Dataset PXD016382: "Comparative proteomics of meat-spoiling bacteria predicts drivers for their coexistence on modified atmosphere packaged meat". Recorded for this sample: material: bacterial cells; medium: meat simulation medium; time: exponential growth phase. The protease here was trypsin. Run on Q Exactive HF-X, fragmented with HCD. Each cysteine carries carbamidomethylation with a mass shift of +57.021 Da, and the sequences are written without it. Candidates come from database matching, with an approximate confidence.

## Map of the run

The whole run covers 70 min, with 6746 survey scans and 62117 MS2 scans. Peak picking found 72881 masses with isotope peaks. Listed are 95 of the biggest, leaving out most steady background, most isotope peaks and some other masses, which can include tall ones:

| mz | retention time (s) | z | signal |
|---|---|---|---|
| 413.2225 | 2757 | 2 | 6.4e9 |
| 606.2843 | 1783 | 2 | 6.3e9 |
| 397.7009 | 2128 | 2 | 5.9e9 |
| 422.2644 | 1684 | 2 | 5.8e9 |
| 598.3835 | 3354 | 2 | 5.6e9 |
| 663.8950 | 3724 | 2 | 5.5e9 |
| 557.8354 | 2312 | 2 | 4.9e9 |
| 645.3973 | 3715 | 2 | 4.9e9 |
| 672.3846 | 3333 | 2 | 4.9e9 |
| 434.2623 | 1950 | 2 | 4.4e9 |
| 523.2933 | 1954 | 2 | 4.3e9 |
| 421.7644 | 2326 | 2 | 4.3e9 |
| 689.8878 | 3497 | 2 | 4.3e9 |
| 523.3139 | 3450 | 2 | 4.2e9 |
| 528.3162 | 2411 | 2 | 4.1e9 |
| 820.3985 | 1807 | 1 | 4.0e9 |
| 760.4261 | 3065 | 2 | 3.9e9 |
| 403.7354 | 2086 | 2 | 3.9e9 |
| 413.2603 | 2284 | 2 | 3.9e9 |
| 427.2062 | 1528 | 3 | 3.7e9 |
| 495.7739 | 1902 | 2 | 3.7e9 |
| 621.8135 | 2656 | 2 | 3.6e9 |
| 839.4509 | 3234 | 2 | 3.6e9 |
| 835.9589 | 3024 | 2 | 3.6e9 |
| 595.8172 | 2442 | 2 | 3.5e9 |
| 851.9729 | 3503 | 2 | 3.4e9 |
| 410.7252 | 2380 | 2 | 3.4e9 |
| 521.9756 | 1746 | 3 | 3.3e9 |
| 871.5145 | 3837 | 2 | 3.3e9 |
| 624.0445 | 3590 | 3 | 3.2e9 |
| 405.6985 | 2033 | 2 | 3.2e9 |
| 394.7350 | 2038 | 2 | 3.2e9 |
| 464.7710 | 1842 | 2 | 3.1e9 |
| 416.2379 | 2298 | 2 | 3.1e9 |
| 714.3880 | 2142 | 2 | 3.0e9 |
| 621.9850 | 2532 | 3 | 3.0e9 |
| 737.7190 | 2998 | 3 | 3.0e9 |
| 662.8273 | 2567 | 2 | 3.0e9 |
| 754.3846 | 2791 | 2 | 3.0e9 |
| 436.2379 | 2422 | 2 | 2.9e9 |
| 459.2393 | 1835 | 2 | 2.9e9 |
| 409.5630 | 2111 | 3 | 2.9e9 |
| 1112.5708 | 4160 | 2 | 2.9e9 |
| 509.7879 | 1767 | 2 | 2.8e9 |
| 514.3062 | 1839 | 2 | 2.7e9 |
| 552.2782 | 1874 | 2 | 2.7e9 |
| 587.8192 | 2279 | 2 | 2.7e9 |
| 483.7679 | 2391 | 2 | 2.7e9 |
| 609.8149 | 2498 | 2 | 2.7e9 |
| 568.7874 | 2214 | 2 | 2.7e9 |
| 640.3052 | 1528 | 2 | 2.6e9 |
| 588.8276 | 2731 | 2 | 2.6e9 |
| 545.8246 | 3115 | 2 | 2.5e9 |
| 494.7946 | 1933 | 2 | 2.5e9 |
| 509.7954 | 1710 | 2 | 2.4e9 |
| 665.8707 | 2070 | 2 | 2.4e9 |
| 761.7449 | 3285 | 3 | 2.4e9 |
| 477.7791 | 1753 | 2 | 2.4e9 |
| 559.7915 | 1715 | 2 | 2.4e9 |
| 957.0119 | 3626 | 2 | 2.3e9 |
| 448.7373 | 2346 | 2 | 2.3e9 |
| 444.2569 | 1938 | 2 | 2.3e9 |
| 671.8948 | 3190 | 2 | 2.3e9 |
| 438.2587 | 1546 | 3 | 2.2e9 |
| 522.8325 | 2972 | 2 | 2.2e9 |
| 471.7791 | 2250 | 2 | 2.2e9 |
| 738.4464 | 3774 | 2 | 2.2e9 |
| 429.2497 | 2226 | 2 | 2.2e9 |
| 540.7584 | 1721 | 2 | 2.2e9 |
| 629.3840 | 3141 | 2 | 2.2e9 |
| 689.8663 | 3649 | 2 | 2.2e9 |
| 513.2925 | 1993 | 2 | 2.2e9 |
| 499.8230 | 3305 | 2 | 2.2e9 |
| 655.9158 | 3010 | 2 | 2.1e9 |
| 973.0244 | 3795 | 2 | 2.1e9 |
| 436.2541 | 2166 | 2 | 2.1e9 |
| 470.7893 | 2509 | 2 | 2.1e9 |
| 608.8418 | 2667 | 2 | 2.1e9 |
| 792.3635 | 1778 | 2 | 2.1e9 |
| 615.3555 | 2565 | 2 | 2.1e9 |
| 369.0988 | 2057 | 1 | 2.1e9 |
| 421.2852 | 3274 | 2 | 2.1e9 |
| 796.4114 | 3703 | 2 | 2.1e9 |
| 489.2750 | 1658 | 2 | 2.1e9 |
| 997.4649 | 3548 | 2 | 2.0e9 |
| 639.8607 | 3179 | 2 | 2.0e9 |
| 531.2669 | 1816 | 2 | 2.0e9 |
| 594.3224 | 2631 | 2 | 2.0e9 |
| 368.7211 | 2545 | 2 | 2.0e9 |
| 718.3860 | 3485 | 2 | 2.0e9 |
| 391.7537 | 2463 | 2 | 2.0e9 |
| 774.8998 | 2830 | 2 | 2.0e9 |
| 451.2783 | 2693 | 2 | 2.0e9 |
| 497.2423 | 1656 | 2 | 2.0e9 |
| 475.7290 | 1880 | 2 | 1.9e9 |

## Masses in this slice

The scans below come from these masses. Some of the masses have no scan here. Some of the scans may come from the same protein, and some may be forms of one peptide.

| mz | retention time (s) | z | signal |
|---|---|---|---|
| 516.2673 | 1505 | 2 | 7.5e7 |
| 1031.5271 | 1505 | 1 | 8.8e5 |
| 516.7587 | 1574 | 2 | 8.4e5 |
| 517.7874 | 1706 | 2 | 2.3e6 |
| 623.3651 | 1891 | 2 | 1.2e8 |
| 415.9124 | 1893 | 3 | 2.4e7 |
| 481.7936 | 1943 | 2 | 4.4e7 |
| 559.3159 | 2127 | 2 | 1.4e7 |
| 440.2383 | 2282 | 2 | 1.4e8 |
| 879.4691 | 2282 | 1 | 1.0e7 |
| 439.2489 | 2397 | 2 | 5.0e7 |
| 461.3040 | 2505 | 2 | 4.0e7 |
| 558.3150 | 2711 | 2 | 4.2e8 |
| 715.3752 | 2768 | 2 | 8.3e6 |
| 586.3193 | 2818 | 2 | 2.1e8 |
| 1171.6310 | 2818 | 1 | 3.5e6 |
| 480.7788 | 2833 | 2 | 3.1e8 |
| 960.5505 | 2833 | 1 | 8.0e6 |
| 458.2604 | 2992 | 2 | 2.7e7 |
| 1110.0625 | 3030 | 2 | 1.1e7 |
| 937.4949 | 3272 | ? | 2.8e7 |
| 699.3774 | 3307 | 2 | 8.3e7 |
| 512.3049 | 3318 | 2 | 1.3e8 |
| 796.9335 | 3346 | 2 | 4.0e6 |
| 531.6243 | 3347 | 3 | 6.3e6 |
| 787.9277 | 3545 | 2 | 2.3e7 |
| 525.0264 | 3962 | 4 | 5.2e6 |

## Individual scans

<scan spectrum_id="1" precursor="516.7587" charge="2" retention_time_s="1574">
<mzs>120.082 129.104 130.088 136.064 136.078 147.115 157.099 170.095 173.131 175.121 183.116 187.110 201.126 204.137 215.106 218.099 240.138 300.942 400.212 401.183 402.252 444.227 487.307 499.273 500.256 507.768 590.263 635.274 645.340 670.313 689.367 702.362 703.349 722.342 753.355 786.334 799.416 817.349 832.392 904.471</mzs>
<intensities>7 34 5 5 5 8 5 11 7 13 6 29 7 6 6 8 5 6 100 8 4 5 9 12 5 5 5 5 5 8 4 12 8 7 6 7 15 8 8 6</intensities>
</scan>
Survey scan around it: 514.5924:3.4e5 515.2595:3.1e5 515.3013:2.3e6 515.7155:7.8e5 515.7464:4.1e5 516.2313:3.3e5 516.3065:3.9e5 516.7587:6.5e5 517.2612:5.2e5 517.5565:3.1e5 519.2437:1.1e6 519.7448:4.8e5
What each peak is: 173.131 is a2 | 175.121 is y1 | 183.116 is b2-18 | 201.126 is b2 | 590.263 is y5 | 703.349 is y6 | 832.392 is y7
ID: VTEIDN[Deamidated]QGR (prob. 0.70); VTEIDNQ[Deamidated]GR (prob. 0.10)

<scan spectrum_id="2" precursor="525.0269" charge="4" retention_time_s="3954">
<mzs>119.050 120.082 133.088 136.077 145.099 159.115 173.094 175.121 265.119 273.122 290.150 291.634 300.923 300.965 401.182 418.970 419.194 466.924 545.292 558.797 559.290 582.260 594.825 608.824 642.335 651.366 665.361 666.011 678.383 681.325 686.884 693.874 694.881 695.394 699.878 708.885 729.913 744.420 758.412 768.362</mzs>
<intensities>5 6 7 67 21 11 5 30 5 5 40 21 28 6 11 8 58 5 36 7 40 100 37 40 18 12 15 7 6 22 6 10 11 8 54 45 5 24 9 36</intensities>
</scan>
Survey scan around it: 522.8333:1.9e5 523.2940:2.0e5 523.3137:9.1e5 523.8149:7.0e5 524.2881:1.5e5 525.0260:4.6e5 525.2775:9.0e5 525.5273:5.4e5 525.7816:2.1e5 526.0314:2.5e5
What each peak is: -
ID: no reliable match

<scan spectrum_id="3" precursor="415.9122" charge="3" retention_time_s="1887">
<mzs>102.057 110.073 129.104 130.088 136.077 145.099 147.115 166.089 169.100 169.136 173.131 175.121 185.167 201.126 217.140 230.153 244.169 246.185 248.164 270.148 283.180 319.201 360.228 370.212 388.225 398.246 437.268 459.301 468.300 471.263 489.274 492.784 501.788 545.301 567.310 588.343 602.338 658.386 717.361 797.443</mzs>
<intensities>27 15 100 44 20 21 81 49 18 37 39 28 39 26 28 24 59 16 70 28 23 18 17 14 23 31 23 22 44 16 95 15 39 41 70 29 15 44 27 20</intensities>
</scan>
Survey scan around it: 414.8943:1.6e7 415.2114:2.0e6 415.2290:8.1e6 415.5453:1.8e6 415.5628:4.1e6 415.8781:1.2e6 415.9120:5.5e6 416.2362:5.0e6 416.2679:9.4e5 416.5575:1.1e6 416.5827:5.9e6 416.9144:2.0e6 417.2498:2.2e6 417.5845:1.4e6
What each peak is: 102.057 is Imm-E | 129.104 is y1-18 | 130.088 is y1-17 | 147.115 is y1 | 244.169 is y2 | 370.212 is y4-18 | 388.225 is y4 | 398.246 is b4-18 | 471.263 is y5-18 | 489.274 is y5 | 501.788 is b10^2 | 545.301 is b5 | 588.343 is y6 | 658.386 is b6
ID: KVSTELVTGSPK (prob. 0.99)

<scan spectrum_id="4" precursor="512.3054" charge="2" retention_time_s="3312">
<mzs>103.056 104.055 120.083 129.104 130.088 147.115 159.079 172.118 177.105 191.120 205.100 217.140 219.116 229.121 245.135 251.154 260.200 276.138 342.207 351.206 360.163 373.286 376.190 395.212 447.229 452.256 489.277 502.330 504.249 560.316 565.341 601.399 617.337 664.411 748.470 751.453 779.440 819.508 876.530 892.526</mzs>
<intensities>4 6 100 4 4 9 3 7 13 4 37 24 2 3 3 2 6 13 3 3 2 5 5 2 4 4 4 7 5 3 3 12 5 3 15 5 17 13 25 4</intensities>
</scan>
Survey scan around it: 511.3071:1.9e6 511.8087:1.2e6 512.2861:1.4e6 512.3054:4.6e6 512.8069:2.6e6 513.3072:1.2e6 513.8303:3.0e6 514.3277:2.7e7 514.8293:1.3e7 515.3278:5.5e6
What each peak is: 120.083 is Imm-F | 129.104 is y1-18 | 130.088 is y1-17 | 147.115 is y1 | 177.105 is a2 | 191.120 is AF-28 internal | 205.100 is b2 | 219.116 is AF internal | 229.121 is VE internal | 260.200 is y2 | 276.138 is b3 | 342.207 is VEI internal | 373.286 is y3 | 376.190 is FVE internal | 447.229 is AFVE internal | 489.277 is FVEI internal | 502.330 is y4 | 601.399 is y5 | 748.470 is y6 | 819.508 is y7 | 876.530 is y8
ID: FGAFVEIIK (prob. 0.99)
Likely co-fragmented peptide: MIDVLTGFK [z=2] - 245.135 is b2 | 351.206 is y3 | 360.163 is b3 | 452.256 is y4 | 565.341 is y5 | 664.411 is y6 | 779.440 is y7 | 892.526 is y8

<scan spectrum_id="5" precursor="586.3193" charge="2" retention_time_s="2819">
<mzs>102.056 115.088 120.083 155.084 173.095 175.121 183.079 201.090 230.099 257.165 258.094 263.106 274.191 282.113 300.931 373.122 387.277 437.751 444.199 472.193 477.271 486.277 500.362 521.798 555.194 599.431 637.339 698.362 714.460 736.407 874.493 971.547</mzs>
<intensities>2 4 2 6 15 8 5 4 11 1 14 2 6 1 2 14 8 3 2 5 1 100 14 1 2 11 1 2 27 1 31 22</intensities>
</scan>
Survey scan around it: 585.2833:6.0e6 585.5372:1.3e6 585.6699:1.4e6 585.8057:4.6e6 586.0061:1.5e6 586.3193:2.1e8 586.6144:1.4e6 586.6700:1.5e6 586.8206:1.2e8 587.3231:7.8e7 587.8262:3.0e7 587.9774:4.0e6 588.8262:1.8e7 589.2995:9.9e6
What each peak is: 102.056 is a1 | 173.095 is a2 | 175.121 is y1 | 183.079 is b2-18 | 201.090 is b2 | 230.099 is PC-28 internal | 257.165 is y2-17 | 258.094 is PC internal | 274.191 is y2 | 373.122 is PCD internal | 387.277 is y3 | 437.751 is y7^2 | 472.193 is PCDV internal | 477.271 is y8-18^2 | 486.277 is y8^2 | 500.362 is y4 | 521.798 is y9^2 | 555.194 is b5-18 | 599.431 is y5 | 698.362 is PCDVLI internal | 714.460 is y6 | 874.493 is y7 | 971.547 is y8
ID: EAPCDVLIVR (prob. 0.99)

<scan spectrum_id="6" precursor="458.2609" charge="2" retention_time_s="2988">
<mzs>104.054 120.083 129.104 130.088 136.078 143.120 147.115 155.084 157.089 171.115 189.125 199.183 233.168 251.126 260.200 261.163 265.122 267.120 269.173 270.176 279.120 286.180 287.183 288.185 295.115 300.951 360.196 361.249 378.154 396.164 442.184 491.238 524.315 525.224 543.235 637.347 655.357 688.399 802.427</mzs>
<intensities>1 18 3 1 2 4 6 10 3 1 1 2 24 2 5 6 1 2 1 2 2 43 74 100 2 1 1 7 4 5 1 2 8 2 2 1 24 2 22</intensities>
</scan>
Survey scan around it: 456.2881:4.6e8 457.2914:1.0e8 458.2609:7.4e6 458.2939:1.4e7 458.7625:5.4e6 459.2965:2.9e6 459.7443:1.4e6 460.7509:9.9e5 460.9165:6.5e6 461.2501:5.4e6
What each peak is: 104.054 is Imm-M | 120.083 is Imm-F | 129.104 is y1-18 | 130.088 is y1-17 | 136.078 is Imm-Y | 147.115 is y1 | 233.168 is a2 | 260.200 is y2 | 261.163 is b2 | 361.249 is y3 | 378.154 is MYT-18 internal | 396.164 is MYT internal | 442.184 is FMY internal | 524.315 is y4 | 543.235 is FMYT internal | 637.347 is y5-18 | 655.357 is y5 | 802.427 is y6
ID: IFMYTLK (prob. 0.99)

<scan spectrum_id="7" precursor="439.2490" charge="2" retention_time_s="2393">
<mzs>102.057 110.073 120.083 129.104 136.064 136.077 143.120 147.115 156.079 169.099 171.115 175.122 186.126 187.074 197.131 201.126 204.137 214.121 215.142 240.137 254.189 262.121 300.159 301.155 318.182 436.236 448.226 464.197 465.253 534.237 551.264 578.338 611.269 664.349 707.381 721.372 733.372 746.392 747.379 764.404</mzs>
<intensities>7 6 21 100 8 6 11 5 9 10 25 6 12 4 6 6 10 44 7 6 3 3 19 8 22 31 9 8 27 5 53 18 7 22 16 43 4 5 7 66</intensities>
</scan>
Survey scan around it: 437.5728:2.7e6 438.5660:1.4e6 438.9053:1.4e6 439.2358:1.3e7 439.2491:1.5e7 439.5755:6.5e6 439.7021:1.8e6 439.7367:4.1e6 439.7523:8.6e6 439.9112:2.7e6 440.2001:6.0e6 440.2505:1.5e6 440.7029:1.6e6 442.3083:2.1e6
What each peak is: 102.057 is Imm-E | 120.083 is Imm-F | 129.104 is y1-18 | 143.120 is a2 | 147.115 is y1 | 171.115 is b2 | 186.126 is y2-18 | 204.137 is y2 | 300.159 is b3 | 301.155 is y3-17 | 318.182 is y3 | 448.226 is y4-17 | 465.253 is y4 | 578.338 is y5 | 707.381 is y6 | 746.392 is y7-18 | 747.379 is y7-17 | 764.404 is y7
ID: IGEIFNGK (prob. 0.99)

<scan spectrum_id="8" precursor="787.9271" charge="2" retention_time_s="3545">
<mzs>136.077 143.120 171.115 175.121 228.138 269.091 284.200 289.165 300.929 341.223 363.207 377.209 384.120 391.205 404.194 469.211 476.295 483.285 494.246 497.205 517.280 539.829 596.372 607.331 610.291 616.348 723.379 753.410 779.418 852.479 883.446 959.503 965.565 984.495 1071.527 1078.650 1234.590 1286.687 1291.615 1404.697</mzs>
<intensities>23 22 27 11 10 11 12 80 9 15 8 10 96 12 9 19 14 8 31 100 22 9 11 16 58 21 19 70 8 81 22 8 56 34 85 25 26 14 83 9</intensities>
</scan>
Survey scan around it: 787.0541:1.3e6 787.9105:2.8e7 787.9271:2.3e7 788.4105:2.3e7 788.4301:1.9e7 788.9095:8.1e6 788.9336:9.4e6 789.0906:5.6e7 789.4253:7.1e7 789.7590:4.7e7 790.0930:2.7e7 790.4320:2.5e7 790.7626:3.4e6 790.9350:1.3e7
What each peak is: 175.121 is y1 | 269.091 is b3 | 289.165 is y2 | 384.120 is b4 | 404.194 is y3 | 469.211 is a5 | 483.285 is y8^2 | 497.205 is b5 | 517.280 is y4 | 539.829 is y9^2 | 596.372 is y10^2 | 610.291 is b6 | 616.348 is y5 | 723.379 is b7 | 753.410 is y6 | 779.418 is parent-17^2 | 852.479 is y7 | 959.503 is b9 | 965.565 is y8 | 1078.650 is y9 | 1286.687 is b12
ID: N[Ammonia-loss]NGDLLIVHVIDNR (prob. 0.35); NN[Ammonia-loss]GDLLIVHVIDNR (prob. 0.35)

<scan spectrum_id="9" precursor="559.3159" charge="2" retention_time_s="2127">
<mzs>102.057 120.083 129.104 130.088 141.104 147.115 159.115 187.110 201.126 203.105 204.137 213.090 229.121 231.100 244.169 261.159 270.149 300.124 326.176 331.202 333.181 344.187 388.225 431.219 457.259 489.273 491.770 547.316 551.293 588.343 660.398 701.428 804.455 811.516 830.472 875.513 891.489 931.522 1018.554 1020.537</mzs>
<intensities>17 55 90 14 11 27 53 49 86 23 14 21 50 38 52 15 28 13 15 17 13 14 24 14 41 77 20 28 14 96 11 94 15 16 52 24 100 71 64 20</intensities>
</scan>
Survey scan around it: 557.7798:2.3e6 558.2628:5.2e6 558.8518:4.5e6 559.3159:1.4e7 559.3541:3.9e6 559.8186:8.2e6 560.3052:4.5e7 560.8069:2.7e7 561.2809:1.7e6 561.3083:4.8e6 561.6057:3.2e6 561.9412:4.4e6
Relative to scan 3, the neutral mass is about 128.10 Da lighter. The peaks in common include that scan's y1, y2, y4, y5 and y6.
What each peak is: 102.057 is Imm-E | 129.104 is y1-18 | 130.088 is y1-17 | 147.115 is y1 | 159.115 is a2 | 187.110 is b2 | 201.126 is VT internal | 203.105 is TE-28 internal | 213.090 is TE-18 internal | 231.100 is TE internal | 244.169 is y2 | 270.149 is b3-18 | 326.176 is TEL-18 internal | 331.202 is y3 | 344.187 is TEL internal | 388.225 is y4 | 431.219 is STEL internal | 457.259 is y9-18^2 | 489.273 is y5 | 588.343 is y6 | 701.428 is y7 | 830.472 is y8 | 931.522 is y9 | 1018.554 is y10
ID: VSTELVTGSPK (prob. 0.99)

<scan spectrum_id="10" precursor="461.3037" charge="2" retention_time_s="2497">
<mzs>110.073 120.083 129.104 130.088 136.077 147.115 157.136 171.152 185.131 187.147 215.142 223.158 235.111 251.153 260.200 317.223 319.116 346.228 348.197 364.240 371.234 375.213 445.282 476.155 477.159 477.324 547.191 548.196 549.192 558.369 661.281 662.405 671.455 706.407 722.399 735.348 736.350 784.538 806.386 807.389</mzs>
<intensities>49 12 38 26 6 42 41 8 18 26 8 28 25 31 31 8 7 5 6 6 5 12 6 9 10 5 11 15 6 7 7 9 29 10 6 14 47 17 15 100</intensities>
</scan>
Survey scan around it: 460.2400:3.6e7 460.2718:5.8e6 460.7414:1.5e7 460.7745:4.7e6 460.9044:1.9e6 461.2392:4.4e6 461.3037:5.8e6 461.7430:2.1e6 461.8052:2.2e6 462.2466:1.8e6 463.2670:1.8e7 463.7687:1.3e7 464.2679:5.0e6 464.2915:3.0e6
What each peak is: 110.073 is Imm-H | 129.104 is y1-18 | 130.088 is y1-17 | 147.115 is y1 | 223.158 is a2 | 251.153 is b2 | 260.200 is y2 | 317.223 is y3 | 346.228 is b3-18 | 364.240 is b3 | 445.282 is y4 | 477.324 is b4 | 558.369 is y5 | 662.405 is b6 | 671.455 is y6 | 784.538 is y7
ID: HLLIQGLK (prob. 0.99)

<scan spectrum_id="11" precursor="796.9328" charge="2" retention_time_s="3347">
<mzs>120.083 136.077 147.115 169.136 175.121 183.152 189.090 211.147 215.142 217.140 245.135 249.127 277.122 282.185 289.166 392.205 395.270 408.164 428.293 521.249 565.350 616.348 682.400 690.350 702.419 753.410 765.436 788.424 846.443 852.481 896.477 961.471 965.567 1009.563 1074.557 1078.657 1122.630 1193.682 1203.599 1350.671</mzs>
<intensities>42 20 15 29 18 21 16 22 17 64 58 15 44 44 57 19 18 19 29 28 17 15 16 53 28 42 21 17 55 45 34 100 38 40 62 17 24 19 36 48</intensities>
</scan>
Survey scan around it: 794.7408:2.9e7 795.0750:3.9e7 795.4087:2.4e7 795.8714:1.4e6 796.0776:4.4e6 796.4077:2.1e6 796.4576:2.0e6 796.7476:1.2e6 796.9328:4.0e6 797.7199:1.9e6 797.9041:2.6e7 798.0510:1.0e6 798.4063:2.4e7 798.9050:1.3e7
What each peak is: 175.121 is y1 | 289.166 is y2 | 616.348 is y5 | 682.400 is y12^2 | 753.410 is y6 | 788.424 is parent-17^2 | 852.481 is y7 | 965.567 is y8 | 1078.657 is y9
ID: NN[Deamidated]GDLLIVHVIDNR (prob. 0.90); N[Deamidated]NGDLLIVHVIDNR (prob. 0.05)

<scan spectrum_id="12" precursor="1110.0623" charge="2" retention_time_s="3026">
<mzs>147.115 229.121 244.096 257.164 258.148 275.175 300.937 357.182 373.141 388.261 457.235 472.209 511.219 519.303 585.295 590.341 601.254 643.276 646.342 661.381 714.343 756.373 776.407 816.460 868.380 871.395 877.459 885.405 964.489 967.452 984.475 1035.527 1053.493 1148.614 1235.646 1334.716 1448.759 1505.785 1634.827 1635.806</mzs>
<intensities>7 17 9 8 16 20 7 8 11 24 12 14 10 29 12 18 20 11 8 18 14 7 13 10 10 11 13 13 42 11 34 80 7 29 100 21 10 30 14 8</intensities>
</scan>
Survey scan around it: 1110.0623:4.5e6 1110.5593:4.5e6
What each peak is: 147.115 is y1 | 229.121 is b2 | 244.096 is DQ internal | 257.164 is y2-18 | 258.148 is y2-17 | 275.175 is y2 | 357.182 is IDQ internal | 373.141 is DQE internal | 388.261 is y3 | 457.235 is b4 | 472.209 is DIDQ internal | 519.303 is y4 | 585.295 is b5 | 590.341 is y5 | 661.381 is y6 | 714.343 is b6 | 776.407 is y7 | 868.380 is b8-17 | 877.459 is y8 | 885.405 is b8 | 964.489 is y9 | 967.452 is b9-17 | 984.475 is b9 | 1035.527 is y10 | 1053.493 is b10-18 | 1148.614 is y11 | 1235.646 is y12 | 1334.716 is y13 | 1448.759 is y14 | 1505.785 is y15 | 1634.827 is y16
ID: IDIDQEGNVSIASTDAAMIQK (prob. 0.99)

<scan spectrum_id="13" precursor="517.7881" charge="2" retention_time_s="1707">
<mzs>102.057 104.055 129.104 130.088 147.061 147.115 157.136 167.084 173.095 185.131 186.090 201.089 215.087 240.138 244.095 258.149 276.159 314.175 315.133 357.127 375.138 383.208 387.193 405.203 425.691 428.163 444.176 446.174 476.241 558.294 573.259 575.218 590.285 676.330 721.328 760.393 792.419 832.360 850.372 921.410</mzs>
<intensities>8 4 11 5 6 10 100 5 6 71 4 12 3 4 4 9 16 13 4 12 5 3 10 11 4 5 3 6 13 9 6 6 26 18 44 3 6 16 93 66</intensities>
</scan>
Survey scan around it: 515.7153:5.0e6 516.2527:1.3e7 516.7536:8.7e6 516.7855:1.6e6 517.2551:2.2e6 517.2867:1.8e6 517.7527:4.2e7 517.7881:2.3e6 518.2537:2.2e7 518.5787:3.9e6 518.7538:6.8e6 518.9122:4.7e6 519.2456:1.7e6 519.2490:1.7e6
What each peak is: -
ID: not identified

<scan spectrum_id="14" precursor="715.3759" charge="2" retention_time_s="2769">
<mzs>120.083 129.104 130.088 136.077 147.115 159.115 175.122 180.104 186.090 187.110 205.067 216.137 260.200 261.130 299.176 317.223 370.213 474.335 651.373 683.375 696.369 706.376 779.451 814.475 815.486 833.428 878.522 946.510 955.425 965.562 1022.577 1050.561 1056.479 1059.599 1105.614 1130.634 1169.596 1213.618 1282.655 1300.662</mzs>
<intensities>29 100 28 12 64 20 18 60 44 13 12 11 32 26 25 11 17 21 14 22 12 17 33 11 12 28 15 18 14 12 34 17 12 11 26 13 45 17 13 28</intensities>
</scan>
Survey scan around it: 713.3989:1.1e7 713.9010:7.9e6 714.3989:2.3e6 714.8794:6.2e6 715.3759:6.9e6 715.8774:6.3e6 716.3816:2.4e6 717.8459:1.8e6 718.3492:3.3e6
What each peak is: 136.077 is Imm-Y | 175.122 is y1 | 261.130 is b2 | 683.375 is parent-64^2 | 779.451 is y6 | 878.522 is y7 | 965.562 is y8 | 1022.577 is y9 | 1105.614 is y10-64
ID: LM[Oxidation]M[Oxidation]GSVSQYIIR (prob. 0.90)

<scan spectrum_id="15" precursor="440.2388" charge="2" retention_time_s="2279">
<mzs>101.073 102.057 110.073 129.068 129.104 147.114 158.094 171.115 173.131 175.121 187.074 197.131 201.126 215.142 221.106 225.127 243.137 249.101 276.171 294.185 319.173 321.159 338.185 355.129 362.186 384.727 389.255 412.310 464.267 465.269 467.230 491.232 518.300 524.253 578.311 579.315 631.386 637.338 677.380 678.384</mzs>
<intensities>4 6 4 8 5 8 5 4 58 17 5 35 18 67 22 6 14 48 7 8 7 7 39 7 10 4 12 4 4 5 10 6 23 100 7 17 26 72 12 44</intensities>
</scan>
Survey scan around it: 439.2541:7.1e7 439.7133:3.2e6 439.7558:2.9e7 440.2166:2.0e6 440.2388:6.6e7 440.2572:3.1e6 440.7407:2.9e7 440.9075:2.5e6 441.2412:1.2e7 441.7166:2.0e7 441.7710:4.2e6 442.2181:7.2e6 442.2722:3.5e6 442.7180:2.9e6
What each peak is: 102.057 is a1 | 158.094 is y1-17 | 171.115 is LG internal | 175.121 is y1 | 187.074 is GE internal | 215.142 is a2 | 225.127 is b2-18 | 243.137 is b2 | 319.173 is y5^2 | 321.159 is y2-17 | 338.185 is y2 | 467.230 is y3 | 524.253 is y4 | 637.338 is y5
ID: EILGEYR (prob. 0.99)

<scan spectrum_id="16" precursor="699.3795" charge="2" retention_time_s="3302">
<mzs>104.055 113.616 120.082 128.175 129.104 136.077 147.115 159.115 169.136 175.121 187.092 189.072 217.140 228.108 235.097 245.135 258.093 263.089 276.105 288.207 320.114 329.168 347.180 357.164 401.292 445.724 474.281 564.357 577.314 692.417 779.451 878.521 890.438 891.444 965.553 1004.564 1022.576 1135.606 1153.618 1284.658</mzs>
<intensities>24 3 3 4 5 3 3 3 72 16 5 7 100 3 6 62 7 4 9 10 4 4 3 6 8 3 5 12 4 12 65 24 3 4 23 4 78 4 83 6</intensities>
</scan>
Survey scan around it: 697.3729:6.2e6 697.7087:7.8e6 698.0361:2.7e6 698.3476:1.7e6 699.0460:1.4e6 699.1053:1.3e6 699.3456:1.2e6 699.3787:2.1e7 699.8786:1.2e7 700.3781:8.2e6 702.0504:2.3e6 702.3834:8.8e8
Compared with scan 14, the neutral mass is about 31.99 Da lighter. The peaks in common include scan 14's y1, y6, y7, y8 and y9.
What each peak is: 104.055 is Imm-M | 136.077 is Imm-Y | 175.121 is y1 | 189.072 is MG internal | 217.140 is a2 | 235.097 is MM-28 internal | 245.135 is b2 | 258.093 is MGS-18 internal | 263.089 is MM internal | 276.105 is MGS internal | 288.207 is y2 | 320.114 is MMG internal | 401.292 is y3 | 564.357 is y4 | 577.314 is y10^2 | 692.417 is y5 | 779.451 is y6 | 878.521 is y7 | 965.553 is y8 | 1004.564 is y9-18 | 1022.576 is y9 | 1135.606 is y10-18 | 1153.618 is y10 | 1284.658 is y11
ID: LMMGSVSQYIIR (prob. 0.99)

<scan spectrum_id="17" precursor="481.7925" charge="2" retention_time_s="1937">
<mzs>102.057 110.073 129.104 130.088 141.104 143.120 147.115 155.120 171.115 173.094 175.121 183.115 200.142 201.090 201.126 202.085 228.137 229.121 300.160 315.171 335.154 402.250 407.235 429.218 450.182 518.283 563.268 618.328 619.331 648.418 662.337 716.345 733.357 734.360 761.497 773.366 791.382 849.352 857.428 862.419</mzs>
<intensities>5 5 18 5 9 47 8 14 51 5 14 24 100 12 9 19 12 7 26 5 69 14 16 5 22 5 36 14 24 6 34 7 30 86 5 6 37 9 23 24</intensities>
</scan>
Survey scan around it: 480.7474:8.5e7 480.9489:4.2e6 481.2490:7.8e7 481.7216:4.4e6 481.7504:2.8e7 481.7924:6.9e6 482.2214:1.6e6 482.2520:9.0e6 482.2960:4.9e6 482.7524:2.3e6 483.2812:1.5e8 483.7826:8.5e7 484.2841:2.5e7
What each peak is: 129.104 is y1-18 | 130.088 is y1-17 | 147.115 is y1 | 202.085 is b2 | 315.171 is b3 | 407.235 is y3 | 648.418 is y5 | 761.497 is y6
ID: SNLLKPYK (prob. 0.90)
Likely co-fragmented peptide: VAEVIDCR [z=2] - 171.115 is b2 | 175.121 is y1 | 300.160 is b3 | 335.154 is y2 | 450.182 is y3 | 563.268 is y4 | 662.337 is y5 | 791.382 is y6 | 862.419 is y7

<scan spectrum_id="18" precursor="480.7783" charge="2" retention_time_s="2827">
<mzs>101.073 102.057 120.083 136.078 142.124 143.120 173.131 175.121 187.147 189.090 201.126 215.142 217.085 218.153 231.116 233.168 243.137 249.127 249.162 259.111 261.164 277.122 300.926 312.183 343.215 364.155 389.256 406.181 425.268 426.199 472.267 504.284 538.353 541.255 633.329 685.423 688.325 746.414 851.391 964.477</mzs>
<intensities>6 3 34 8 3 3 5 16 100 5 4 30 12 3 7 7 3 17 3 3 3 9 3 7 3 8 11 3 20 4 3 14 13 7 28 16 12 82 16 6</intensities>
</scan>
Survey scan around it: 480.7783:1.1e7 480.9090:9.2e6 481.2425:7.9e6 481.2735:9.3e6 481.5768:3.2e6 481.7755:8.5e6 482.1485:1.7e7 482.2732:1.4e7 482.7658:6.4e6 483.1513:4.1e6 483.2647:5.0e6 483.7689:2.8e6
What each peak is: 102.057 is Imm-E | 175.121 is y1 | 187.147 is a2 | 215.142 is b2 | 243.137 is IE internal | 389.256 is y3 | 472.267 is parent-17^2 | 504.284 is y4 | 633.329 is y5 | 746.414 is y6
ID: TIIEDLTR (prob. 0.99)
Likely co-fragmented peptide: ISEFLYFNHDR [z=3] - 201.126 is b2 | 541.255 is y4 | 688.325 is y5 | 851.391 is y6 | 964.477 is y7

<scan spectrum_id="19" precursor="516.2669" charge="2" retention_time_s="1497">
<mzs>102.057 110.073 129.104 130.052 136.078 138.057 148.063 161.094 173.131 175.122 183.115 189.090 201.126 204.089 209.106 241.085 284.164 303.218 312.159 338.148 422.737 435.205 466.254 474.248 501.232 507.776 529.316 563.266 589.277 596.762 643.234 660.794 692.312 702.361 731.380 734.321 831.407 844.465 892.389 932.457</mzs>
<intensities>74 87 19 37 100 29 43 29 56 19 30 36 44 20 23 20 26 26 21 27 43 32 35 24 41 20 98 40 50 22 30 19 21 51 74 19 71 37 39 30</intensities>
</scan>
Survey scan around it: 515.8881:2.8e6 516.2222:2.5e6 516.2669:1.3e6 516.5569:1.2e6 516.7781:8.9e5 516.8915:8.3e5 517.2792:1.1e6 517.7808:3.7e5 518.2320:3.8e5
What each peak is: 102.057 is Imm-E | 173.131 is a2 | 175.122 is y1 | 183.115 is b2-18 | 201.126 is b2 | 312.159 is b3-18 | 474.248 is y4 | 589.277 is y5 | 702.361 is y6 | 831.407 is y7 | 932.457 is y8
ID: VTEIDNQGR (prob. 0.99)

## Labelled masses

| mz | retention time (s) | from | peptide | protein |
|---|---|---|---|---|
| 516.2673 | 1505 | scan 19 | VTEIDNQGR | pnp |
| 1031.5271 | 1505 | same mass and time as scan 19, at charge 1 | VTEIDNQGR | pnp |
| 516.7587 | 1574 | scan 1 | VTEIDN[Deamidated]QGR (uncertain) | pnp, if the peptide is right |
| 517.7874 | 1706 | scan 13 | unknown | - |
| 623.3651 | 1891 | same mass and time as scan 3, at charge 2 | KVSTELVTGSPK | Universal stress protein (A0A2R7ZZ80) |
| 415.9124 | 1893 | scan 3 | KVSTELVTGSPK | Universal stress protein (A0A2R7ZZ80) |
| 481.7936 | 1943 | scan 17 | SNLLKPYK | Glycosyltransferase 2-like domain-containing protein (A0A2R7ZX82) |
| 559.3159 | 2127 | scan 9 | VSTELVTGSPK | Universal stress protein (A0A2R7ZZ80) |
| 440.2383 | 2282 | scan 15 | EILGEYR | Universal stress protein (A0A2R7ZZ80) |
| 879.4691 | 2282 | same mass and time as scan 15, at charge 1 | EILGEYR | Universal stress protein (A0A2R7ZZ80) |
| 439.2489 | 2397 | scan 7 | IGEIFNGK | pnp |
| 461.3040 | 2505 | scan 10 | HLLIQGLK | Glycosyltransferase 2-like domain-containing protein (A0A2R7ZX82) |
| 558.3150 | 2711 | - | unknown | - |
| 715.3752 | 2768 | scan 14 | LM[Oxidation]M[Oxidation]GSVSQYIIR | Universal stress protein (A0A2R7ZZ80) |
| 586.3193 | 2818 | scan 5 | EAPCDVLIVR | Universal stress protein (A0A2R7ZZ80) |
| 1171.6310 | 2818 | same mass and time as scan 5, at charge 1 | EAPCDVLIVR | Universal stress protein (A0A2R7ZZ80) |
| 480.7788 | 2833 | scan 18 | TIIEDLTR | pnp |
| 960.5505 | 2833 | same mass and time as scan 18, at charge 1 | TIIEDLTR | pnp |
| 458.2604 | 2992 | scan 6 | IFMYTLK | Glycosyltransferase 2-like domain-containing protein (A0A2R7ZX82) |
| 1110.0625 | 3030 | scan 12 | IDIDQEGNVSIASTDAAMIQK | pnp |
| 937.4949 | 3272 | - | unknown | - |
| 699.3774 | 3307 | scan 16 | LMMGSVSQYIIR | Universal stress protein (A0A2R7ZZ80) |
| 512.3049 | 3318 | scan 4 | FGAFVEIIK | pnp |
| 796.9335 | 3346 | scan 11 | NN[Deamidated]GDLLIVHVIDNR (site uncertain) | Universal stress protein (A0A2R7ZZ80) |
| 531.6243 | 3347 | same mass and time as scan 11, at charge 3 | NN[Deamidated]GDLLIVHVIDNR (site uncertain) | Universal stress protein (A0A2R7ZZ80) |
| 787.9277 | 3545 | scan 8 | N[Ammonia-loss]NGDLLIVHVIDNR (only a guess) | Universal stress protein (A0A2R7ZZ80), if the peptide is right |
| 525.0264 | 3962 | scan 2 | unknown | - |

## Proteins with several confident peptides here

- Scans 3, 5, 9, 11, 14, 15 and 16: 6 peptides of Universal stress protein (MX635_07415, A0A2R7ZZ80). These scans cover residues 45-58, 81-87, 97-108 and 137-158 of its 164 residues. Scan 8 may belong here too.
- Scans 4, 7, 12, 18 and 19: 5 peptides of Polyribonucleotide nucleotidyltransferase (pnp, A0AAW8RAW8). These scans cover residues 591-611, 614-621, 625-632, 639-647 and 680-688 of its 710 residues. Scan 1 may belong here too.
- Scans 6, 10 and 17: 3 peptides of Glycosyltransferase 2-like domain-containing protein (CKN69_00190, A0A2R7ZX82). These scans cover residues 240-247, 249-256 and 266-272 of its 277 residues.